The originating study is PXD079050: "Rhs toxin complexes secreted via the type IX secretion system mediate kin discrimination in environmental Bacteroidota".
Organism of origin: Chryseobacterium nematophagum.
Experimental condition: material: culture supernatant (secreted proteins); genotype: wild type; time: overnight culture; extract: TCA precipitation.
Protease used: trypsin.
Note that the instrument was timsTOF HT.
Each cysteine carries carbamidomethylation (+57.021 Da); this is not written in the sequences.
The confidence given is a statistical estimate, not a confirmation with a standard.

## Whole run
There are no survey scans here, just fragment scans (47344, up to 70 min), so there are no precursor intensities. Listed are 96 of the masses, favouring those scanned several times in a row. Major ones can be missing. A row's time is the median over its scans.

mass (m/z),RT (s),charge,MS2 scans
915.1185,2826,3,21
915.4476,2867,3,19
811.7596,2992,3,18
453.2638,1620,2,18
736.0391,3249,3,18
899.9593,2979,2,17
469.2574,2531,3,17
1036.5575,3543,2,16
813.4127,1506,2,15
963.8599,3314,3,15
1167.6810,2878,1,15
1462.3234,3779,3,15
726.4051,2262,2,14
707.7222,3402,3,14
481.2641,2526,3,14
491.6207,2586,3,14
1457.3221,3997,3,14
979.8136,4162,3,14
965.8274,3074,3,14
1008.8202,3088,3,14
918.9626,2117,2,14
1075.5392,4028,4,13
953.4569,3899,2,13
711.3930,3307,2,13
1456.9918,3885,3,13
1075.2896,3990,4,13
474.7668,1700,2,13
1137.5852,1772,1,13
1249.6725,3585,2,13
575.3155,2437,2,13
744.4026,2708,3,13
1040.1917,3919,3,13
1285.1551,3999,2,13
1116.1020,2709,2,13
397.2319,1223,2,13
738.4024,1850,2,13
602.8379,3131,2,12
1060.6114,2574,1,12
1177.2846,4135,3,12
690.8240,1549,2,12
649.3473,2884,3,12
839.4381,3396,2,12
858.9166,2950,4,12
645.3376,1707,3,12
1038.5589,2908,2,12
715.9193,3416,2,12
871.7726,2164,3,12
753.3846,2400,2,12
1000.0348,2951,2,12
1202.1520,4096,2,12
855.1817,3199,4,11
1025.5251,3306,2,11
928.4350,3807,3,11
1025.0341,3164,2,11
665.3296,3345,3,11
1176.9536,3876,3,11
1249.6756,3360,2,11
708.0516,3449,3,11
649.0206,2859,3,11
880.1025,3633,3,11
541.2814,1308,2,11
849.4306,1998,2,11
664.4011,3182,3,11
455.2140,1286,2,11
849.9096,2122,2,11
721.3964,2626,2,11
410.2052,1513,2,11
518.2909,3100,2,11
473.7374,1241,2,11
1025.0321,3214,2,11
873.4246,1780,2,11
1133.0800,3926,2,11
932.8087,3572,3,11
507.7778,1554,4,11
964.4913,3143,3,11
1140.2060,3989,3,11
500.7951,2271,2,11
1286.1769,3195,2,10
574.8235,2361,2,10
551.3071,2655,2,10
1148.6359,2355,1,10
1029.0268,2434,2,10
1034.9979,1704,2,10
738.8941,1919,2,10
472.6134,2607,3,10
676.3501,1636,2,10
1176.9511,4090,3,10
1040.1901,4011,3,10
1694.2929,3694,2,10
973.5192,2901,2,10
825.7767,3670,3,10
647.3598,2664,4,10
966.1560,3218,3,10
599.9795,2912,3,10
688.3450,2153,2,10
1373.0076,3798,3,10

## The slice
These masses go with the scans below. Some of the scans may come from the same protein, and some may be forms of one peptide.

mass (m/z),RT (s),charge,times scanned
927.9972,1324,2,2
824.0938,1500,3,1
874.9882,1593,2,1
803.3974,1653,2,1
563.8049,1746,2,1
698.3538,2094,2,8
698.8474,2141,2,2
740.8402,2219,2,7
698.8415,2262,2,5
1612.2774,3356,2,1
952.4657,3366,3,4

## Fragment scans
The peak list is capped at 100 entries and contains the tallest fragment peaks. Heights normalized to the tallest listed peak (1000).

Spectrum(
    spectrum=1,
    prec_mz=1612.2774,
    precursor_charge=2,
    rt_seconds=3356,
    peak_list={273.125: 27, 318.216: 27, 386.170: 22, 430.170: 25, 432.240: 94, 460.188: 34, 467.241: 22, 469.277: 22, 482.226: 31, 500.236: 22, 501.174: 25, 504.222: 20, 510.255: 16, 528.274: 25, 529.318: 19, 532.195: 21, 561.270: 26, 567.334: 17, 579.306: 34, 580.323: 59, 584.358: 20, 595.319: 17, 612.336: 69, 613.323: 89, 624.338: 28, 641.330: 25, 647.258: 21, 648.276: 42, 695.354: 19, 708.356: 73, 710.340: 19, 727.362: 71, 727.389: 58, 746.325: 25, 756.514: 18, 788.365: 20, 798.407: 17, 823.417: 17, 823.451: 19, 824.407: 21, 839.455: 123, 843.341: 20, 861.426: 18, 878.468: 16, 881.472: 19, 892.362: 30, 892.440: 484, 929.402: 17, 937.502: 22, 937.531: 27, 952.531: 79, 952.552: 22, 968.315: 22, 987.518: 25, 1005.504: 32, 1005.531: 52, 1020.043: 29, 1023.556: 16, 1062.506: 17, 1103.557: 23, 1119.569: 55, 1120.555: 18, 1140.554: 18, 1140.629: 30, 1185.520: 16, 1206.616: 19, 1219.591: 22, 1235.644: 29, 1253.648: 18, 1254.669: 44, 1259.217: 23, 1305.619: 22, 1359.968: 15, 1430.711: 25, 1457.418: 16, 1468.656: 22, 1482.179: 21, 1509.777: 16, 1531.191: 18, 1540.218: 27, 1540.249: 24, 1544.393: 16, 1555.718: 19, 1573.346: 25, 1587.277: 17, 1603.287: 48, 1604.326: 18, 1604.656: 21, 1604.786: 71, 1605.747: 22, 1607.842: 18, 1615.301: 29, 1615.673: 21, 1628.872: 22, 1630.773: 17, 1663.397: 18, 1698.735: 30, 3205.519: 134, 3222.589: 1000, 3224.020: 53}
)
Candidate: no reliable match

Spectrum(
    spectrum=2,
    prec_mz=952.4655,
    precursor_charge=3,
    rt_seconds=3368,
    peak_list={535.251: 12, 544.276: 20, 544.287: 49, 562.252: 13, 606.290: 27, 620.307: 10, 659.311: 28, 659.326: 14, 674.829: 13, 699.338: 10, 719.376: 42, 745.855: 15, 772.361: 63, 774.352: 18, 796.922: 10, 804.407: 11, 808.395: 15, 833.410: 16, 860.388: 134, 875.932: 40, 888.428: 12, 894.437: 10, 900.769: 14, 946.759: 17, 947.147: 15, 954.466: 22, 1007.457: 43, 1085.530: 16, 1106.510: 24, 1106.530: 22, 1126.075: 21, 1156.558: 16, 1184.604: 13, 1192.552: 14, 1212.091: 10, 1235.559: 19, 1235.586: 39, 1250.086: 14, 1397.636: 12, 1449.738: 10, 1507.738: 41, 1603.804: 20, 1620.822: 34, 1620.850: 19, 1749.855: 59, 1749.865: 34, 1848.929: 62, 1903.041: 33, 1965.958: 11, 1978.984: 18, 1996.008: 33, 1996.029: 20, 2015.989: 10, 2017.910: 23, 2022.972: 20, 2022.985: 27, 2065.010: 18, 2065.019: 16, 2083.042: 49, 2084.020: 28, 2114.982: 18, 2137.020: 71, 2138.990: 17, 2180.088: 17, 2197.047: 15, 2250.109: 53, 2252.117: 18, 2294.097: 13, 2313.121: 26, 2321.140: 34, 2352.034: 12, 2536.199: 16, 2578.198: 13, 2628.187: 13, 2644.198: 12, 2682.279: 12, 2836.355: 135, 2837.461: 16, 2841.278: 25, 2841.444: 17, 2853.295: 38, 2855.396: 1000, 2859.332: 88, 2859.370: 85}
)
Candidate: VGYNTAINGPFNKMIEVFSNDPANSR
Probability correct: 99%
Other possibilities: none in contention
Annotation: [(535.251, "b5"), (544.287, "y5"), (606.290, "b6"), (659.311, "y6"), (674.829, "y12++"), (719.376, "b7"), (745.855, "b14-NH3++"), (804.407, "y14++"), (833.410, "b8"), (860.388, "y8"), (1007.457, "y9"), (1106.530, "y10"), (1156.558, "b21++"), (1235.559, "y11"), (1507.738, "b14"), (1603.804, "b15-NH3"), (1620.822, "b15"), (1749.865, "b16"), (1848.929, "b17"), (1965.958, "y17"), (1978.984, "b18-NH3"), (1996.008, "b18"), (2022.972, "y18"), (2065.019, "b19-H2O"), (2083.042, "b19"), (2137.020, "y19"), (2250.109, "y20"), (2294.097, "b21-H2O"), (2321.140, "y21"), (2536.199, "y23"), (2682.279, "y24-NH3"), (2855.396, "p")]

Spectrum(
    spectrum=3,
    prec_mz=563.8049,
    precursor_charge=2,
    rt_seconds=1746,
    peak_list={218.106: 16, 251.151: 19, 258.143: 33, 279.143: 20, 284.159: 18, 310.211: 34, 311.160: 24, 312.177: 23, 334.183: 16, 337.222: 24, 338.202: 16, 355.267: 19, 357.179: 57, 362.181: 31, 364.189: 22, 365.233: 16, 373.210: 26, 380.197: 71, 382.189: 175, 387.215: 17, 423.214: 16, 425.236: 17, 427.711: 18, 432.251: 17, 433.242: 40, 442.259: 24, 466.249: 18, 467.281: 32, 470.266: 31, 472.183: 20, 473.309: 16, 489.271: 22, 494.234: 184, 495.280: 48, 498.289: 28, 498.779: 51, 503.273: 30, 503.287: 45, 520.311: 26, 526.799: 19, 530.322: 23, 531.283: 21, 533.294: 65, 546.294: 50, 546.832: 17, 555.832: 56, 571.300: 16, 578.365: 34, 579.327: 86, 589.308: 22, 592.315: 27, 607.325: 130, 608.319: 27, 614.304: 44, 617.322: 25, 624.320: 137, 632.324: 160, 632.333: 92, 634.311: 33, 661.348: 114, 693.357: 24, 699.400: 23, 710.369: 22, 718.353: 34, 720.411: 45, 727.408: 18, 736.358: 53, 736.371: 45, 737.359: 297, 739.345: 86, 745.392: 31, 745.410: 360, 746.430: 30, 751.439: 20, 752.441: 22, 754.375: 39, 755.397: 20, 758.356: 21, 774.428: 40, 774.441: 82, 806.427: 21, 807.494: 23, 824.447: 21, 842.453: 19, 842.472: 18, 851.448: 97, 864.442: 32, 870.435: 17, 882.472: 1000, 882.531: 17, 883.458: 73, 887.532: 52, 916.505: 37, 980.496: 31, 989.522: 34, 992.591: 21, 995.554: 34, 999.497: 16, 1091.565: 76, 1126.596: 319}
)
Candidate: MIHIENIEK
Probability correct: 99%
Other possibilities: none in contention
Annotation: [(258.143, "y2-H2O"), (357.179, "internal IEN"), (373.210, "y6++"), (380.197, "internal HIE"), (382.189, "b3"), (467.281, "a4"), (470.266, "internal IENI"), (489.271, "y8-H2O++"), (494.234, "internal HIEN"), (495.280, "b4"), (498.289, "y8++"), (503.287, "y4"), (614.304, "y5-H2O"), (624.320, "b5"), (632.324, "y5"), (727.408, "y6-H2O"), (745.410, "y6"), (851.448, "b7"), (864.442, "y7-H2O"), (882.472, "y7"), (980.496, "b8"), (995.554, "y8"), (1126.596, "p")]

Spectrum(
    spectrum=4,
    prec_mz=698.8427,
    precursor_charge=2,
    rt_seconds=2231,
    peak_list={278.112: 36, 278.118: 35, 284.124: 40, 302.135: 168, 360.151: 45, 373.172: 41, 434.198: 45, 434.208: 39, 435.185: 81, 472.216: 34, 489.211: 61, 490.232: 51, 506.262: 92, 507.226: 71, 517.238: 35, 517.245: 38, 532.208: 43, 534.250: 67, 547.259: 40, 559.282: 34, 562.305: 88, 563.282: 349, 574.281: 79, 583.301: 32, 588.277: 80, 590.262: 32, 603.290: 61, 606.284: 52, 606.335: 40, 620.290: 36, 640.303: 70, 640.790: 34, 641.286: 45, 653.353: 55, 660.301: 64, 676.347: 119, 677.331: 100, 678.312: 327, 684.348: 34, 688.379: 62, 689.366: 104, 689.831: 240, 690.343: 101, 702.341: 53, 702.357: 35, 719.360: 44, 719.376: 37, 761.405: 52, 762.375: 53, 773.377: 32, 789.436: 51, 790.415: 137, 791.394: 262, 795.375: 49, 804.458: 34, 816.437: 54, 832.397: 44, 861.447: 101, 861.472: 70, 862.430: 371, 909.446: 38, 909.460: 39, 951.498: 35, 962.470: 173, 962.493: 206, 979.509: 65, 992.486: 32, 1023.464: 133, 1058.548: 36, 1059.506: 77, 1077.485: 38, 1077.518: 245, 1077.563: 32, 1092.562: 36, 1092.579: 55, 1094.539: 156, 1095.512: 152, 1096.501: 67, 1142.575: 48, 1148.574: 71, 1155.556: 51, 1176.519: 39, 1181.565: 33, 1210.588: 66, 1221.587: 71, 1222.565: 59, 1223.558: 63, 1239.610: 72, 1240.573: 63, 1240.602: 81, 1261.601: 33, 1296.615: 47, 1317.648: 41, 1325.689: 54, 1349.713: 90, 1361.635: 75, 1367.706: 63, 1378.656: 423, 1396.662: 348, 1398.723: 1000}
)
Relative to scan 2, the neutral mass is about 1458.70 Da lighter. The peaks in common include that scan's b6 and b7. Shifted by that mass: that scan's y19 to 678.312 (y6 here), y20 to 791.394 (y7 here), y21 to 862.430 (y8 here), y23 to 1077.518 (y10 here).
Candidate: VGYNTAIN(+0.98)GPFN(+0.98)K
Probability correct: 98%
Other possibilities: none in contention
Annotation: [(434.208, "b4"), (506.262, "y4"), (517.238, "b5-H2O"), (563.282, "y5"), (588.277, "b6-H2O"), (606.284, "b6"), (640.303, "y12-H2O++"), (640.790, "y12-NH3++"), (641.286, "y12-NH3++ isotope"), (678.312, "y6"), (689.831, "p-H2O++"), (702.341, "b7-NH3"), (719.376, "b7"), (791.394, "y7"), (862.430, "y8"), (1059.506, "y10-H2O"), (1077.518, "y10"), (1222.565, "y11-H2O"), (1223.558, "y11-NH3"), (1240.573, "y11")]

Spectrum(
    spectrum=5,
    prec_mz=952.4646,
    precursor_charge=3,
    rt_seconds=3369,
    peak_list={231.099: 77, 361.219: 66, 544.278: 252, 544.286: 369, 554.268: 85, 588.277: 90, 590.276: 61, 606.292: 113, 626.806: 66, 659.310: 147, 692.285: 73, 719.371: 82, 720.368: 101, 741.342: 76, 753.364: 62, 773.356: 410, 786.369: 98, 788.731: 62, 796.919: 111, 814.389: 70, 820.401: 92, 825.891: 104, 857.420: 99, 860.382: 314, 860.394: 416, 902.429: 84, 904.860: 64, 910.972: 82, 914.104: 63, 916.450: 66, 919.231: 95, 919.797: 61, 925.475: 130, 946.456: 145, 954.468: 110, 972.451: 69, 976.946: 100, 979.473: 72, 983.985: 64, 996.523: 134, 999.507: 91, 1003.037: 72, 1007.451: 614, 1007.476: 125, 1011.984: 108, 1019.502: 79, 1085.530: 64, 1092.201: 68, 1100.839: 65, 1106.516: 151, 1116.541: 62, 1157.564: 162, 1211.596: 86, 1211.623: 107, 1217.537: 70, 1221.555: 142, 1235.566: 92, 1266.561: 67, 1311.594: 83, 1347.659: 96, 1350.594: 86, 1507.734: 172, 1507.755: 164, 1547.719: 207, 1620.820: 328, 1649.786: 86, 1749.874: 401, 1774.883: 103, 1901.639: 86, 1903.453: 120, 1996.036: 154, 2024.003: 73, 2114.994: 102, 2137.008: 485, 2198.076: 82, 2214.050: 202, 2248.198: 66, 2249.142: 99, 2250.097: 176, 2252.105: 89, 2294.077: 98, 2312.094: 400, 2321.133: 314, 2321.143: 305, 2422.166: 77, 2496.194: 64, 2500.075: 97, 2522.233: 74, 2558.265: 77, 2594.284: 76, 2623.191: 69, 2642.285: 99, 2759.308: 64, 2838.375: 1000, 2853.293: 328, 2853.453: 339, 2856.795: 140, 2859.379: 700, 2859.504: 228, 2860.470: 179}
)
The same precursor as scan 2 and at about the same time. Shared peaks include scan 2's y6, y8, y9, y10, y11, y19, y20 and y21.
Candidate: VGYNTAINGPFNKMIEVFSNDPANSR
Probability correct: 99%
Other possibilities: none in contention
Annotation: [(544.286, "y5"), (588.277, "b6-H2O"), (606.292, "b6"), (659.310, "y6"), (719.371, "b7"), (773.356, "y7"), (860.382, "y8"), (916.450, "b17-NH3++"), (946.456, "p-H2O+++"), (1007.451, "y9"), (1011.984, "y18++"), (1106.516, "y10"), (1116.541, "b11-H2O"), (1211.596, "y22++"), (1217.537, "y11-H2O"), (1235.566, "y11"), (1507.734, "b14"), (1620.820, "b15"), (1749.874, "b16"), (2137.008, "y19"), (2250.097, "y20"), (2294.077, "b21-H2O"), (2312.094, "b21"), (2321.133, "y21"), (2422.166, "y22")]

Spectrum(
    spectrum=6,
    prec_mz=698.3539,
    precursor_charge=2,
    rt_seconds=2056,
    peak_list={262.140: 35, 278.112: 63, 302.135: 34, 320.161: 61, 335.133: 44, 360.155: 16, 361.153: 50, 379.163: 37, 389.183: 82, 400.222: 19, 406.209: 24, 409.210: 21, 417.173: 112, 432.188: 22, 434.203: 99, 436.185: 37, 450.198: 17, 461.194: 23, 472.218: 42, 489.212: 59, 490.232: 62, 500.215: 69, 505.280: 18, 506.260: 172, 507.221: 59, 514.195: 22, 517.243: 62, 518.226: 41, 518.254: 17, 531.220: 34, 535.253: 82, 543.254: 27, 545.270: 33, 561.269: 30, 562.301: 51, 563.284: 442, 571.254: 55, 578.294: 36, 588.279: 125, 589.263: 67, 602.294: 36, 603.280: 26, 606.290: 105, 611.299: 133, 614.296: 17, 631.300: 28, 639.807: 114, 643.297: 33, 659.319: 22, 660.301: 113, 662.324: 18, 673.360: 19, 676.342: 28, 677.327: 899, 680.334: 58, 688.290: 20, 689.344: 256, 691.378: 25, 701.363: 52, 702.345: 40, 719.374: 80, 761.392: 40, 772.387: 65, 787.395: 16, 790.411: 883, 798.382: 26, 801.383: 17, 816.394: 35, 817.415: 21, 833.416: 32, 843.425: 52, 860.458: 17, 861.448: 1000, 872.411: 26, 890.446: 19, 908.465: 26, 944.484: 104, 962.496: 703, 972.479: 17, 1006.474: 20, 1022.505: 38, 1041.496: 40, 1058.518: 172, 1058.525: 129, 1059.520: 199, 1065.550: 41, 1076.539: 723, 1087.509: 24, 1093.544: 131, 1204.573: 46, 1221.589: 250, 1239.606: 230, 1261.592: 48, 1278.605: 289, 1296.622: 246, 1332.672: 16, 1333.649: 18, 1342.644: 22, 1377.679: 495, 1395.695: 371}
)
Compared with scan 4, the neutral mass is about 0.98 Da lighter. The peaks in common include that scan's b4, b6, b7, y4 and y5. Shifted by that mass: that scan's y6 to 677.327, y7 to 790.411, y8 to 861.448, y10 to 1076.539, y11 to 1239.606.
Candidate: VGYNTAINGPFN(+0.98)K
Probability correct: 99%
Other possibilities: none in contention
Annotation: [(262.140, "y2"), (278.112, "internal YN"), (320.161, "b3"), (335.133, "internal GYN"), (360.155, "internal PFN(+0.98)"), (361.153, "internal YNT-H2O"), (379.163, "internal YNT"), (400.222, "internal NTAI"), (406.209, "a4"), (409.210, "y3"), (417.173, "b4-NH3"), (434.203, "b4"), (436.185, "internal GYNT"), (450.198, "internal YNTA"), (506.260, "y4"), (517.243, "b5-H2O"), (518.226, "b5-NH3"), (535.253, "b5"), (563.284, "y5"), (578.294, "a6"), (588.279, "b6-H2O"), (589.263, "b6-NH3"), (606.290, "b6"), (611.299, "y11-H2O++"), (639.807, "y12-H2O++"), (660.301, "y6-NH3"), (677.327, "y6"), (689.344, "p-H2O++"), (691.378, "a7"), (701.363, "b7-H2O"), (702.345, "b7-NH3"), (719.374, "b7"), (790.411, "y7"), (816.394, "b8-NH3"), (833.416, "b8"), (861.448, "y8"), (890.446, "b9"), (944.484, "y9-H2O"), (962.496, "y9"), (1058.525, "y10-H2O"), (1059.520, "y10-NH3"), (1076.539, "y10"), (1221.589, "y11-H2O"), (1239.606, "y11"), (1278.605, "y12-H2O"), (1296.622, "y12"), (1395.695, "p")]

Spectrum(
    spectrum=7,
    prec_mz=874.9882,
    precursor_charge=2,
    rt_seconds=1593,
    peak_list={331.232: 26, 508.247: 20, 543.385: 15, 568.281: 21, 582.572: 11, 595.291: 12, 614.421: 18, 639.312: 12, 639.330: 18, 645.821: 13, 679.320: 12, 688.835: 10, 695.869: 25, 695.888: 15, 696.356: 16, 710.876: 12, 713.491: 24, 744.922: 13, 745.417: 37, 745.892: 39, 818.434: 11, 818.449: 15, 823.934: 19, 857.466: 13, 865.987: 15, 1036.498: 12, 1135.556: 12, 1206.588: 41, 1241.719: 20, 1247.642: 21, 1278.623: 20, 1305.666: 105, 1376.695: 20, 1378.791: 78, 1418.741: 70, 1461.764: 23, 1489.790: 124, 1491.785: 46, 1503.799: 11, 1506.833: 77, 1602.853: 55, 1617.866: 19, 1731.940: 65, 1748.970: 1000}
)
Candidate: IEQHGNNKDVAVIAIK
Probability correct: 99%
Other possibilities: none in contention
Annotation: [(331.232, "y3"), (508.247, "b4"), (543.385, "y5"), (568.281, "b10++"), (595.291, "b11-NH3++"), (614.421, "y6"), (679.320, "b6"), (713.491, "y7"), (744.922, "y14-H2O++"), (745.417, "y14-NH3++"), (818.449, "y15++"), (865.987, "p-H2O++"), (1036.498, "b9"), (1135.556, "b10"), (1206.588, "b11"), (1241.719, "y12"), (1305.666, "b12"), (1378.791, "y13"), (1418.741, "b13"), (1489.790, "b14"), (1506.833, "y14"), (1602.853, "b15"), (1617.866, "y15-H2O"), (1748.970, "p")]

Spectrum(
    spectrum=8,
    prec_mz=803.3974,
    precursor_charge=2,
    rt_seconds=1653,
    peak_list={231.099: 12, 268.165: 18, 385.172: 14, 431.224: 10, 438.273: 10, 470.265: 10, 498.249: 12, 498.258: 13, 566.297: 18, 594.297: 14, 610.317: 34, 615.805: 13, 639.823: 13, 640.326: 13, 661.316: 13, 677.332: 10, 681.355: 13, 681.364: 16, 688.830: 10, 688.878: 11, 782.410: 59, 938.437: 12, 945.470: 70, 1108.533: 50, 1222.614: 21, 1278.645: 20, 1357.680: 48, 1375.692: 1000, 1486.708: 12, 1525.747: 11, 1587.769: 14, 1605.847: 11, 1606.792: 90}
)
Candidate: TEPGIYYTAGDKYK
Probability correct: 99%
Other possibilities: none in contention
Annotation: [(231.099, "b2"), (268.165, "internal PGI"), (385.172, "b4"), (438.273, "y3"), (470.265, "a5"), (498.258, "b5"), (594.297, "internal PGIYY"), (610.317, "y5"), (639.823, "y11++"), (640.326, "y11++ isotope"), (661.316, "b6"), (681.355, "y6"), (782.410, "y7"), (945.470, "y8"), (1108.533, "y9"), (1278.645, "y11"), (1357.680, "y12-H2O"), (1375.692, "y12")]

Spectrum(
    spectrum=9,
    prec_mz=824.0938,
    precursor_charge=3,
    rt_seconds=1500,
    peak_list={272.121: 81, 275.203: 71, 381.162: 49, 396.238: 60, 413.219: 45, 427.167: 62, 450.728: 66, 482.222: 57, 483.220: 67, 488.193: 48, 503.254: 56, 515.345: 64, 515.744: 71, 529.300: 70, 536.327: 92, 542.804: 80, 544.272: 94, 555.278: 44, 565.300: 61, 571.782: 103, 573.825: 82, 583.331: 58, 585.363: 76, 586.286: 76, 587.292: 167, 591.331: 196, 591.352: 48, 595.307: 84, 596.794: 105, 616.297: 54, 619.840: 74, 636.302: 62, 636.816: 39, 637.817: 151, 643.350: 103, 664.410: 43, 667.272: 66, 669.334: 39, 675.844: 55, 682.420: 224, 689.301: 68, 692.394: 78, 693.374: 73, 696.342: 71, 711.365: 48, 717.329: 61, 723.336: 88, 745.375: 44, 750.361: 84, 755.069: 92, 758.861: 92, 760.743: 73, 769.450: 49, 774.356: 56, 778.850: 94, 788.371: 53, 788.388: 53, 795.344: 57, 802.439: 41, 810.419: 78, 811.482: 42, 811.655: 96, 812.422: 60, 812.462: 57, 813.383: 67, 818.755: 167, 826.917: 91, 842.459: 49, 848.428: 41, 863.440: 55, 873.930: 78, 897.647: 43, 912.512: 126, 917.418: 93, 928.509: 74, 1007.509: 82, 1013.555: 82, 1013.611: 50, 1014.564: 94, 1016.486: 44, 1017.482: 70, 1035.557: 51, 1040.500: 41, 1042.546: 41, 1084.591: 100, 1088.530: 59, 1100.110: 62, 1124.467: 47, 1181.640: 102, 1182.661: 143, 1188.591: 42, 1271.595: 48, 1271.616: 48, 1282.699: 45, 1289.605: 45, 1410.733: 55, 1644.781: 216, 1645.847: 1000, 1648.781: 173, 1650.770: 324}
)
Candidate: GN(+0.98)VDTKTAEVATTPATTEPAAPAKK
Probability correct: 95%
Other possibilities: none in contention
Annotation: [(272.121, "b3"), (275.203, "y2"), (488.193, "b5"), (542.804, "y11++"), (544.272, "b11++"), (585.363, "y6"), (586.286, "b12-NH3++"), (591.331, "y12++"), (616.297, "b6"), (636.302, "b13-H2O++"), (682.420, "y7"), (717.329, "b7"), (788.371, "b8"), (811.482, "y8"), (912.512, "y9"), (917.418, "b9"), (1013.555, "y10"), (1014.564, "y10 isotope"), (1016.486, "b10"), (1042.546, "y21++"), (1084.591, "y11"), (1181.640, "y12"), (1188.591, "b12"), (1271.616, "b13-H2O"), (1282.699, "y13"), (1289.605, "b13")]

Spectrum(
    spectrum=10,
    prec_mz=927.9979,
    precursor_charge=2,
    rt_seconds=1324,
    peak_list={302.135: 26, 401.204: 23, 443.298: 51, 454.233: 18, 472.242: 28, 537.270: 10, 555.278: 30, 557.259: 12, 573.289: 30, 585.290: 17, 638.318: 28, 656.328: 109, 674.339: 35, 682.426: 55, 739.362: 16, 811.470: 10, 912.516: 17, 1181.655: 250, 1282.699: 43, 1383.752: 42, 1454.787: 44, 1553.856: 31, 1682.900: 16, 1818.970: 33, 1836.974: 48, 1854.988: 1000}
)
Relative to scan 9, this peptide measures about 615.28 Da lighter. Shared peaks include scan 9's y7, y8, y9, y12 and y13. Moved by the same mass: scan 9's b9 to 302.135 (b3 here), b10 to 401.204 (b4 here), b13 to 674.339 (b7 here).
Candidate: TAEVATTPATTEPAAPAKK
Probability correct: 99%
Other possibilities: none in contention
Annotation: [(302.135, "b3"), (401.204, "b4"), (443.298, "y4"), (454.233, "b5-H2O"), (472.242, "b5"), (555.278, "b6-H2O"), (573.289, "b6"), (656.328, "b7-H2O"), (674.339, "b7"), (682.426, "y7"), (811.470, "y8"), (912.516, "y9"), (1181.655, "y12"), (1282.699, "y13"), (1383.752, "y14"), (1454.787, "y15"), (1553.856, "y16"), (1682.900, "y17"), (1854.988, "p")]

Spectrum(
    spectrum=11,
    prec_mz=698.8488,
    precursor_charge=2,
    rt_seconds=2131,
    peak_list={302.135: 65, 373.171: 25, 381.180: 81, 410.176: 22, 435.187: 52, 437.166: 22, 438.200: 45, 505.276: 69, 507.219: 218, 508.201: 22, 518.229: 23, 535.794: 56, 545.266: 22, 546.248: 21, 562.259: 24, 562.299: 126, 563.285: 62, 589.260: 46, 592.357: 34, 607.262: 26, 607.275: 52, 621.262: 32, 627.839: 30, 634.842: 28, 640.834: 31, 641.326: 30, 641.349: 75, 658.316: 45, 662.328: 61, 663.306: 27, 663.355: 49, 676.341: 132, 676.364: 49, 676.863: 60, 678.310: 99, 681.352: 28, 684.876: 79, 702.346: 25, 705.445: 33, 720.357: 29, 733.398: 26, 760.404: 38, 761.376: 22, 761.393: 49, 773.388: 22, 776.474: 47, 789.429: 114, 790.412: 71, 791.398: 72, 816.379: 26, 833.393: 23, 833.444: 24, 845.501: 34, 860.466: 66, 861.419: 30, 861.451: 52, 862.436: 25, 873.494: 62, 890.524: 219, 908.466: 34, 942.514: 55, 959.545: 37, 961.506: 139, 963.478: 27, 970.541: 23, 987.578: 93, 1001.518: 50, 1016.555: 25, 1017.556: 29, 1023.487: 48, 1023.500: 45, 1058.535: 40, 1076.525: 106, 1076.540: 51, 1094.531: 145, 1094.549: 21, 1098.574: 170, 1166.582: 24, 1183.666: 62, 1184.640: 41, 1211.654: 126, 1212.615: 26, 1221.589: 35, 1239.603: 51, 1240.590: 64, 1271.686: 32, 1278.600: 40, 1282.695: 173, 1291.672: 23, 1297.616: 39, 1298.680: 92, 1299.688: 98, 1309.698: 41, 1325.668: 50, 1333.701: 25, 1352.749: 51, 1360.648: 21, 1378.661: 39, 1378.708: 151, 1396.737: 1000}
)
Candidate: VGYN(+0.98)TAINGPFNK via the M+1 peak
Probability correct: 90%
Other possibilities: none in contention
Annotation: [(435.187, "b4"), (505.276, "y4"), (518.229, "b5-H2O"), (545.266, "y5-NH3"), (562.299, "y5"), (589.260, "b6-H2O"), (607.275, "b6"), (676.341, "y6"), (702.346, "b7-H2O"), (720.357, "b7"), (789.429, "y7"), (816.379, "b8-H2O"), (860.466, "y8"), (961.506, "y9"), (1058.535, "y10-H2O"), (1076.540, "y10"), (1221.589, "y11-H2O"), (1239.603, "y11"), (1278.600, "y12-H2O")]

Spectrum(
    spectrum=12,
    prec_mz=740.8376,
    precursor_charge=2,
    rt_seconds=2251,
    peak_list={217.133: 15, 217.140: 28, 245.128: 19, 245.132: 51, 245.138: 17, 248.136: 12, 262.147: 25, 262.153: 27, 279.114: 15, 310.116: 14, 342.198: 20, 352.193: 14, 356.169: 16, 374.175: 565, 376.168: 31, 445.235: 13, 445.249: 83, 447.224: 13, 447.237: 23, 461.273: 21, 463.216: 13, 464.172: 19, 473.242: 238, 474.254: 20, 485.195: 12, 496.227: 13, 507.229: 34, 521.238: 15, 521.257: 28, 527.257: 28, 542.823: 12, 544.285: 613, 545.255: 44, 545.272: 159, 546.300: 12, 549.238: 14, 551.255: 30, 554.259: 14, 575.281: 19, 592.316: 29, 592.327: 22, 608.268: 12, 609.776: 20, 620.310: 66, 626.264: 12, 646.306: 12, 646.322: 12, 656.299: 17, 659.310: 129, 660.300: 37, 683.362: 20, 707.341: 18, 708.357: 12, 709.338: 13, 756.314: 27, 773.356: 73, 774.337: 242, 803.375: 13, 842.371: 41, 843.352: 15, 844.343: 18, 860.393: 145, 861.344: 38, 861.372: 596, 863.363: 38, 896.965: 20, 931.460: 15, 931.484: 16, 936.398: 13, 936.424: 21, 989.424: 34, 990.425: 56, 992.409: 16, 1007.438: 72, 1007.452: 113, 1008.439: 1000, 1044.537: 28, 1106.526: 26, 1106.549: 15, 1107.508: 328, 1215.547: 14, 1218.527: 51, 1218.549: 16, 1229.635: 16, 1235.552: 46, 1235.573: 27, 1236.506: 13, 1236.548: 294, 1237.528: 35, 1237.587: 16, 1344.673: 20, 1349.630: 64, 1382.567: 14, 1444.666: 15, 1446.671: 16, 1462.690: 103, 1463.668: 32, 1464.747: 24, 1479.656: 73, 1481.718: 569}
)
Candidate: MIEVFSN(+0.98)DPANSR
Probability correct: 95%
Other possibilities: none in contention
Annotation: [(217.140, "a2"), (245.128, "y2-NH3"), (245.132, "b2"), (262.153, "y2"), (356.169, "b3-H2O"), (374.175, "b3"), (445.249, "a4"), (447.237, "y4"), (463.216, "internal EVFS"), (473.242, "b4"), (527.257, "y5-NH3"), (544.285, "y5"), (545.255, "y10-H2O++"), (554.259, "y10++"), (592.316, "a5"), (609.776, "y11-H2O++"), (620.310, "b5"), (659.310, "y6"), (707.341, "b6"), (774.337, "y7"), (843.352, "y8-H2O"), (844.343, "y8-NH3"), (861.372, "y8"), (990.425, "y9-H2O"), (1008.439, "y9"), (1107.508, "y10"), (1218.549, "y11-H2O"), (1236.548, "y11"), (1349.630, "y12")]

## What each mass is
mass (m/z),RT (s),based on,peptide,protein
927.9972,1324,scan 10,TAEVATTPATTEPAAPAKK,DUF1573 domain-containing protein (A0A3M7LBB2)
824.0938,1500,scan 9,GN(+0.98)VDTKTAEVATTPATTEPAAPAKK,DUF1573 domain-containing protein (A0A3M7LBB2)
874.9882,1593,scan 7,IEQHGNNKDVAVIAIK,Outer membrane lipoprotein carrier protein LolA (A0A3M7LB71)
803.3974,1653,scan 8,TEPGIYYTAGDKYK,Outer membrane lipoprotein carrier protein LolA (A0A3M7LB71)
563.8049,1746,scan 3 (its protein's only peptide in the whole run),MIHIENIEK,DUF4241 domain-containing protein (A0A3M7LF74) (rests on one peptide)
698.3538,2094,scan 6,VGYNTAINGPFN(+0.98)K,DUF1573 domain-containing protein (A0A3M7LBB2)
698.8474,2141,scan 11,VGYN(+0.98)TAINGPFNK via the M+1 peak,DUF1573 domain-containing protein (A0A3M7LBB2)
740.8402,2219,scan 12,MIEVFSN(+0.98)DPANSR,DUF1573 domain-containing protein (A0A3M7LBB2)
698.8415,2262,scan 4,VGYNTAIN(+0.98)GPFN(+0.98)K,DUF1573 domain-containing protein (A0A3M7LBB2)
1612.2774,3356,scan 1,unknown,-
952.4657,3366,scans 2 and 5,VGYNTAINGPFNKMIEVFSNDPANSR,DUF1573 domain-containing protein (A0A3M7LBB2)

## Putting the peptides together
- Scans 2, 4, 5, 6, 9, 10, 11 and 12: 5 peptides of DUF1573 domain-containing protein (D1632_06425, A0A3M7LBB2). These scans cover residues 85-110 and 117-141 of its 149 residues.
- Scans 7 and 8: 2 peptides of Outer membrane lipoprotein carrier protein LolA (D1631_10595, A0A3M7LB71). These scans cover residues 64-77 and 172-187 of its 215 residues.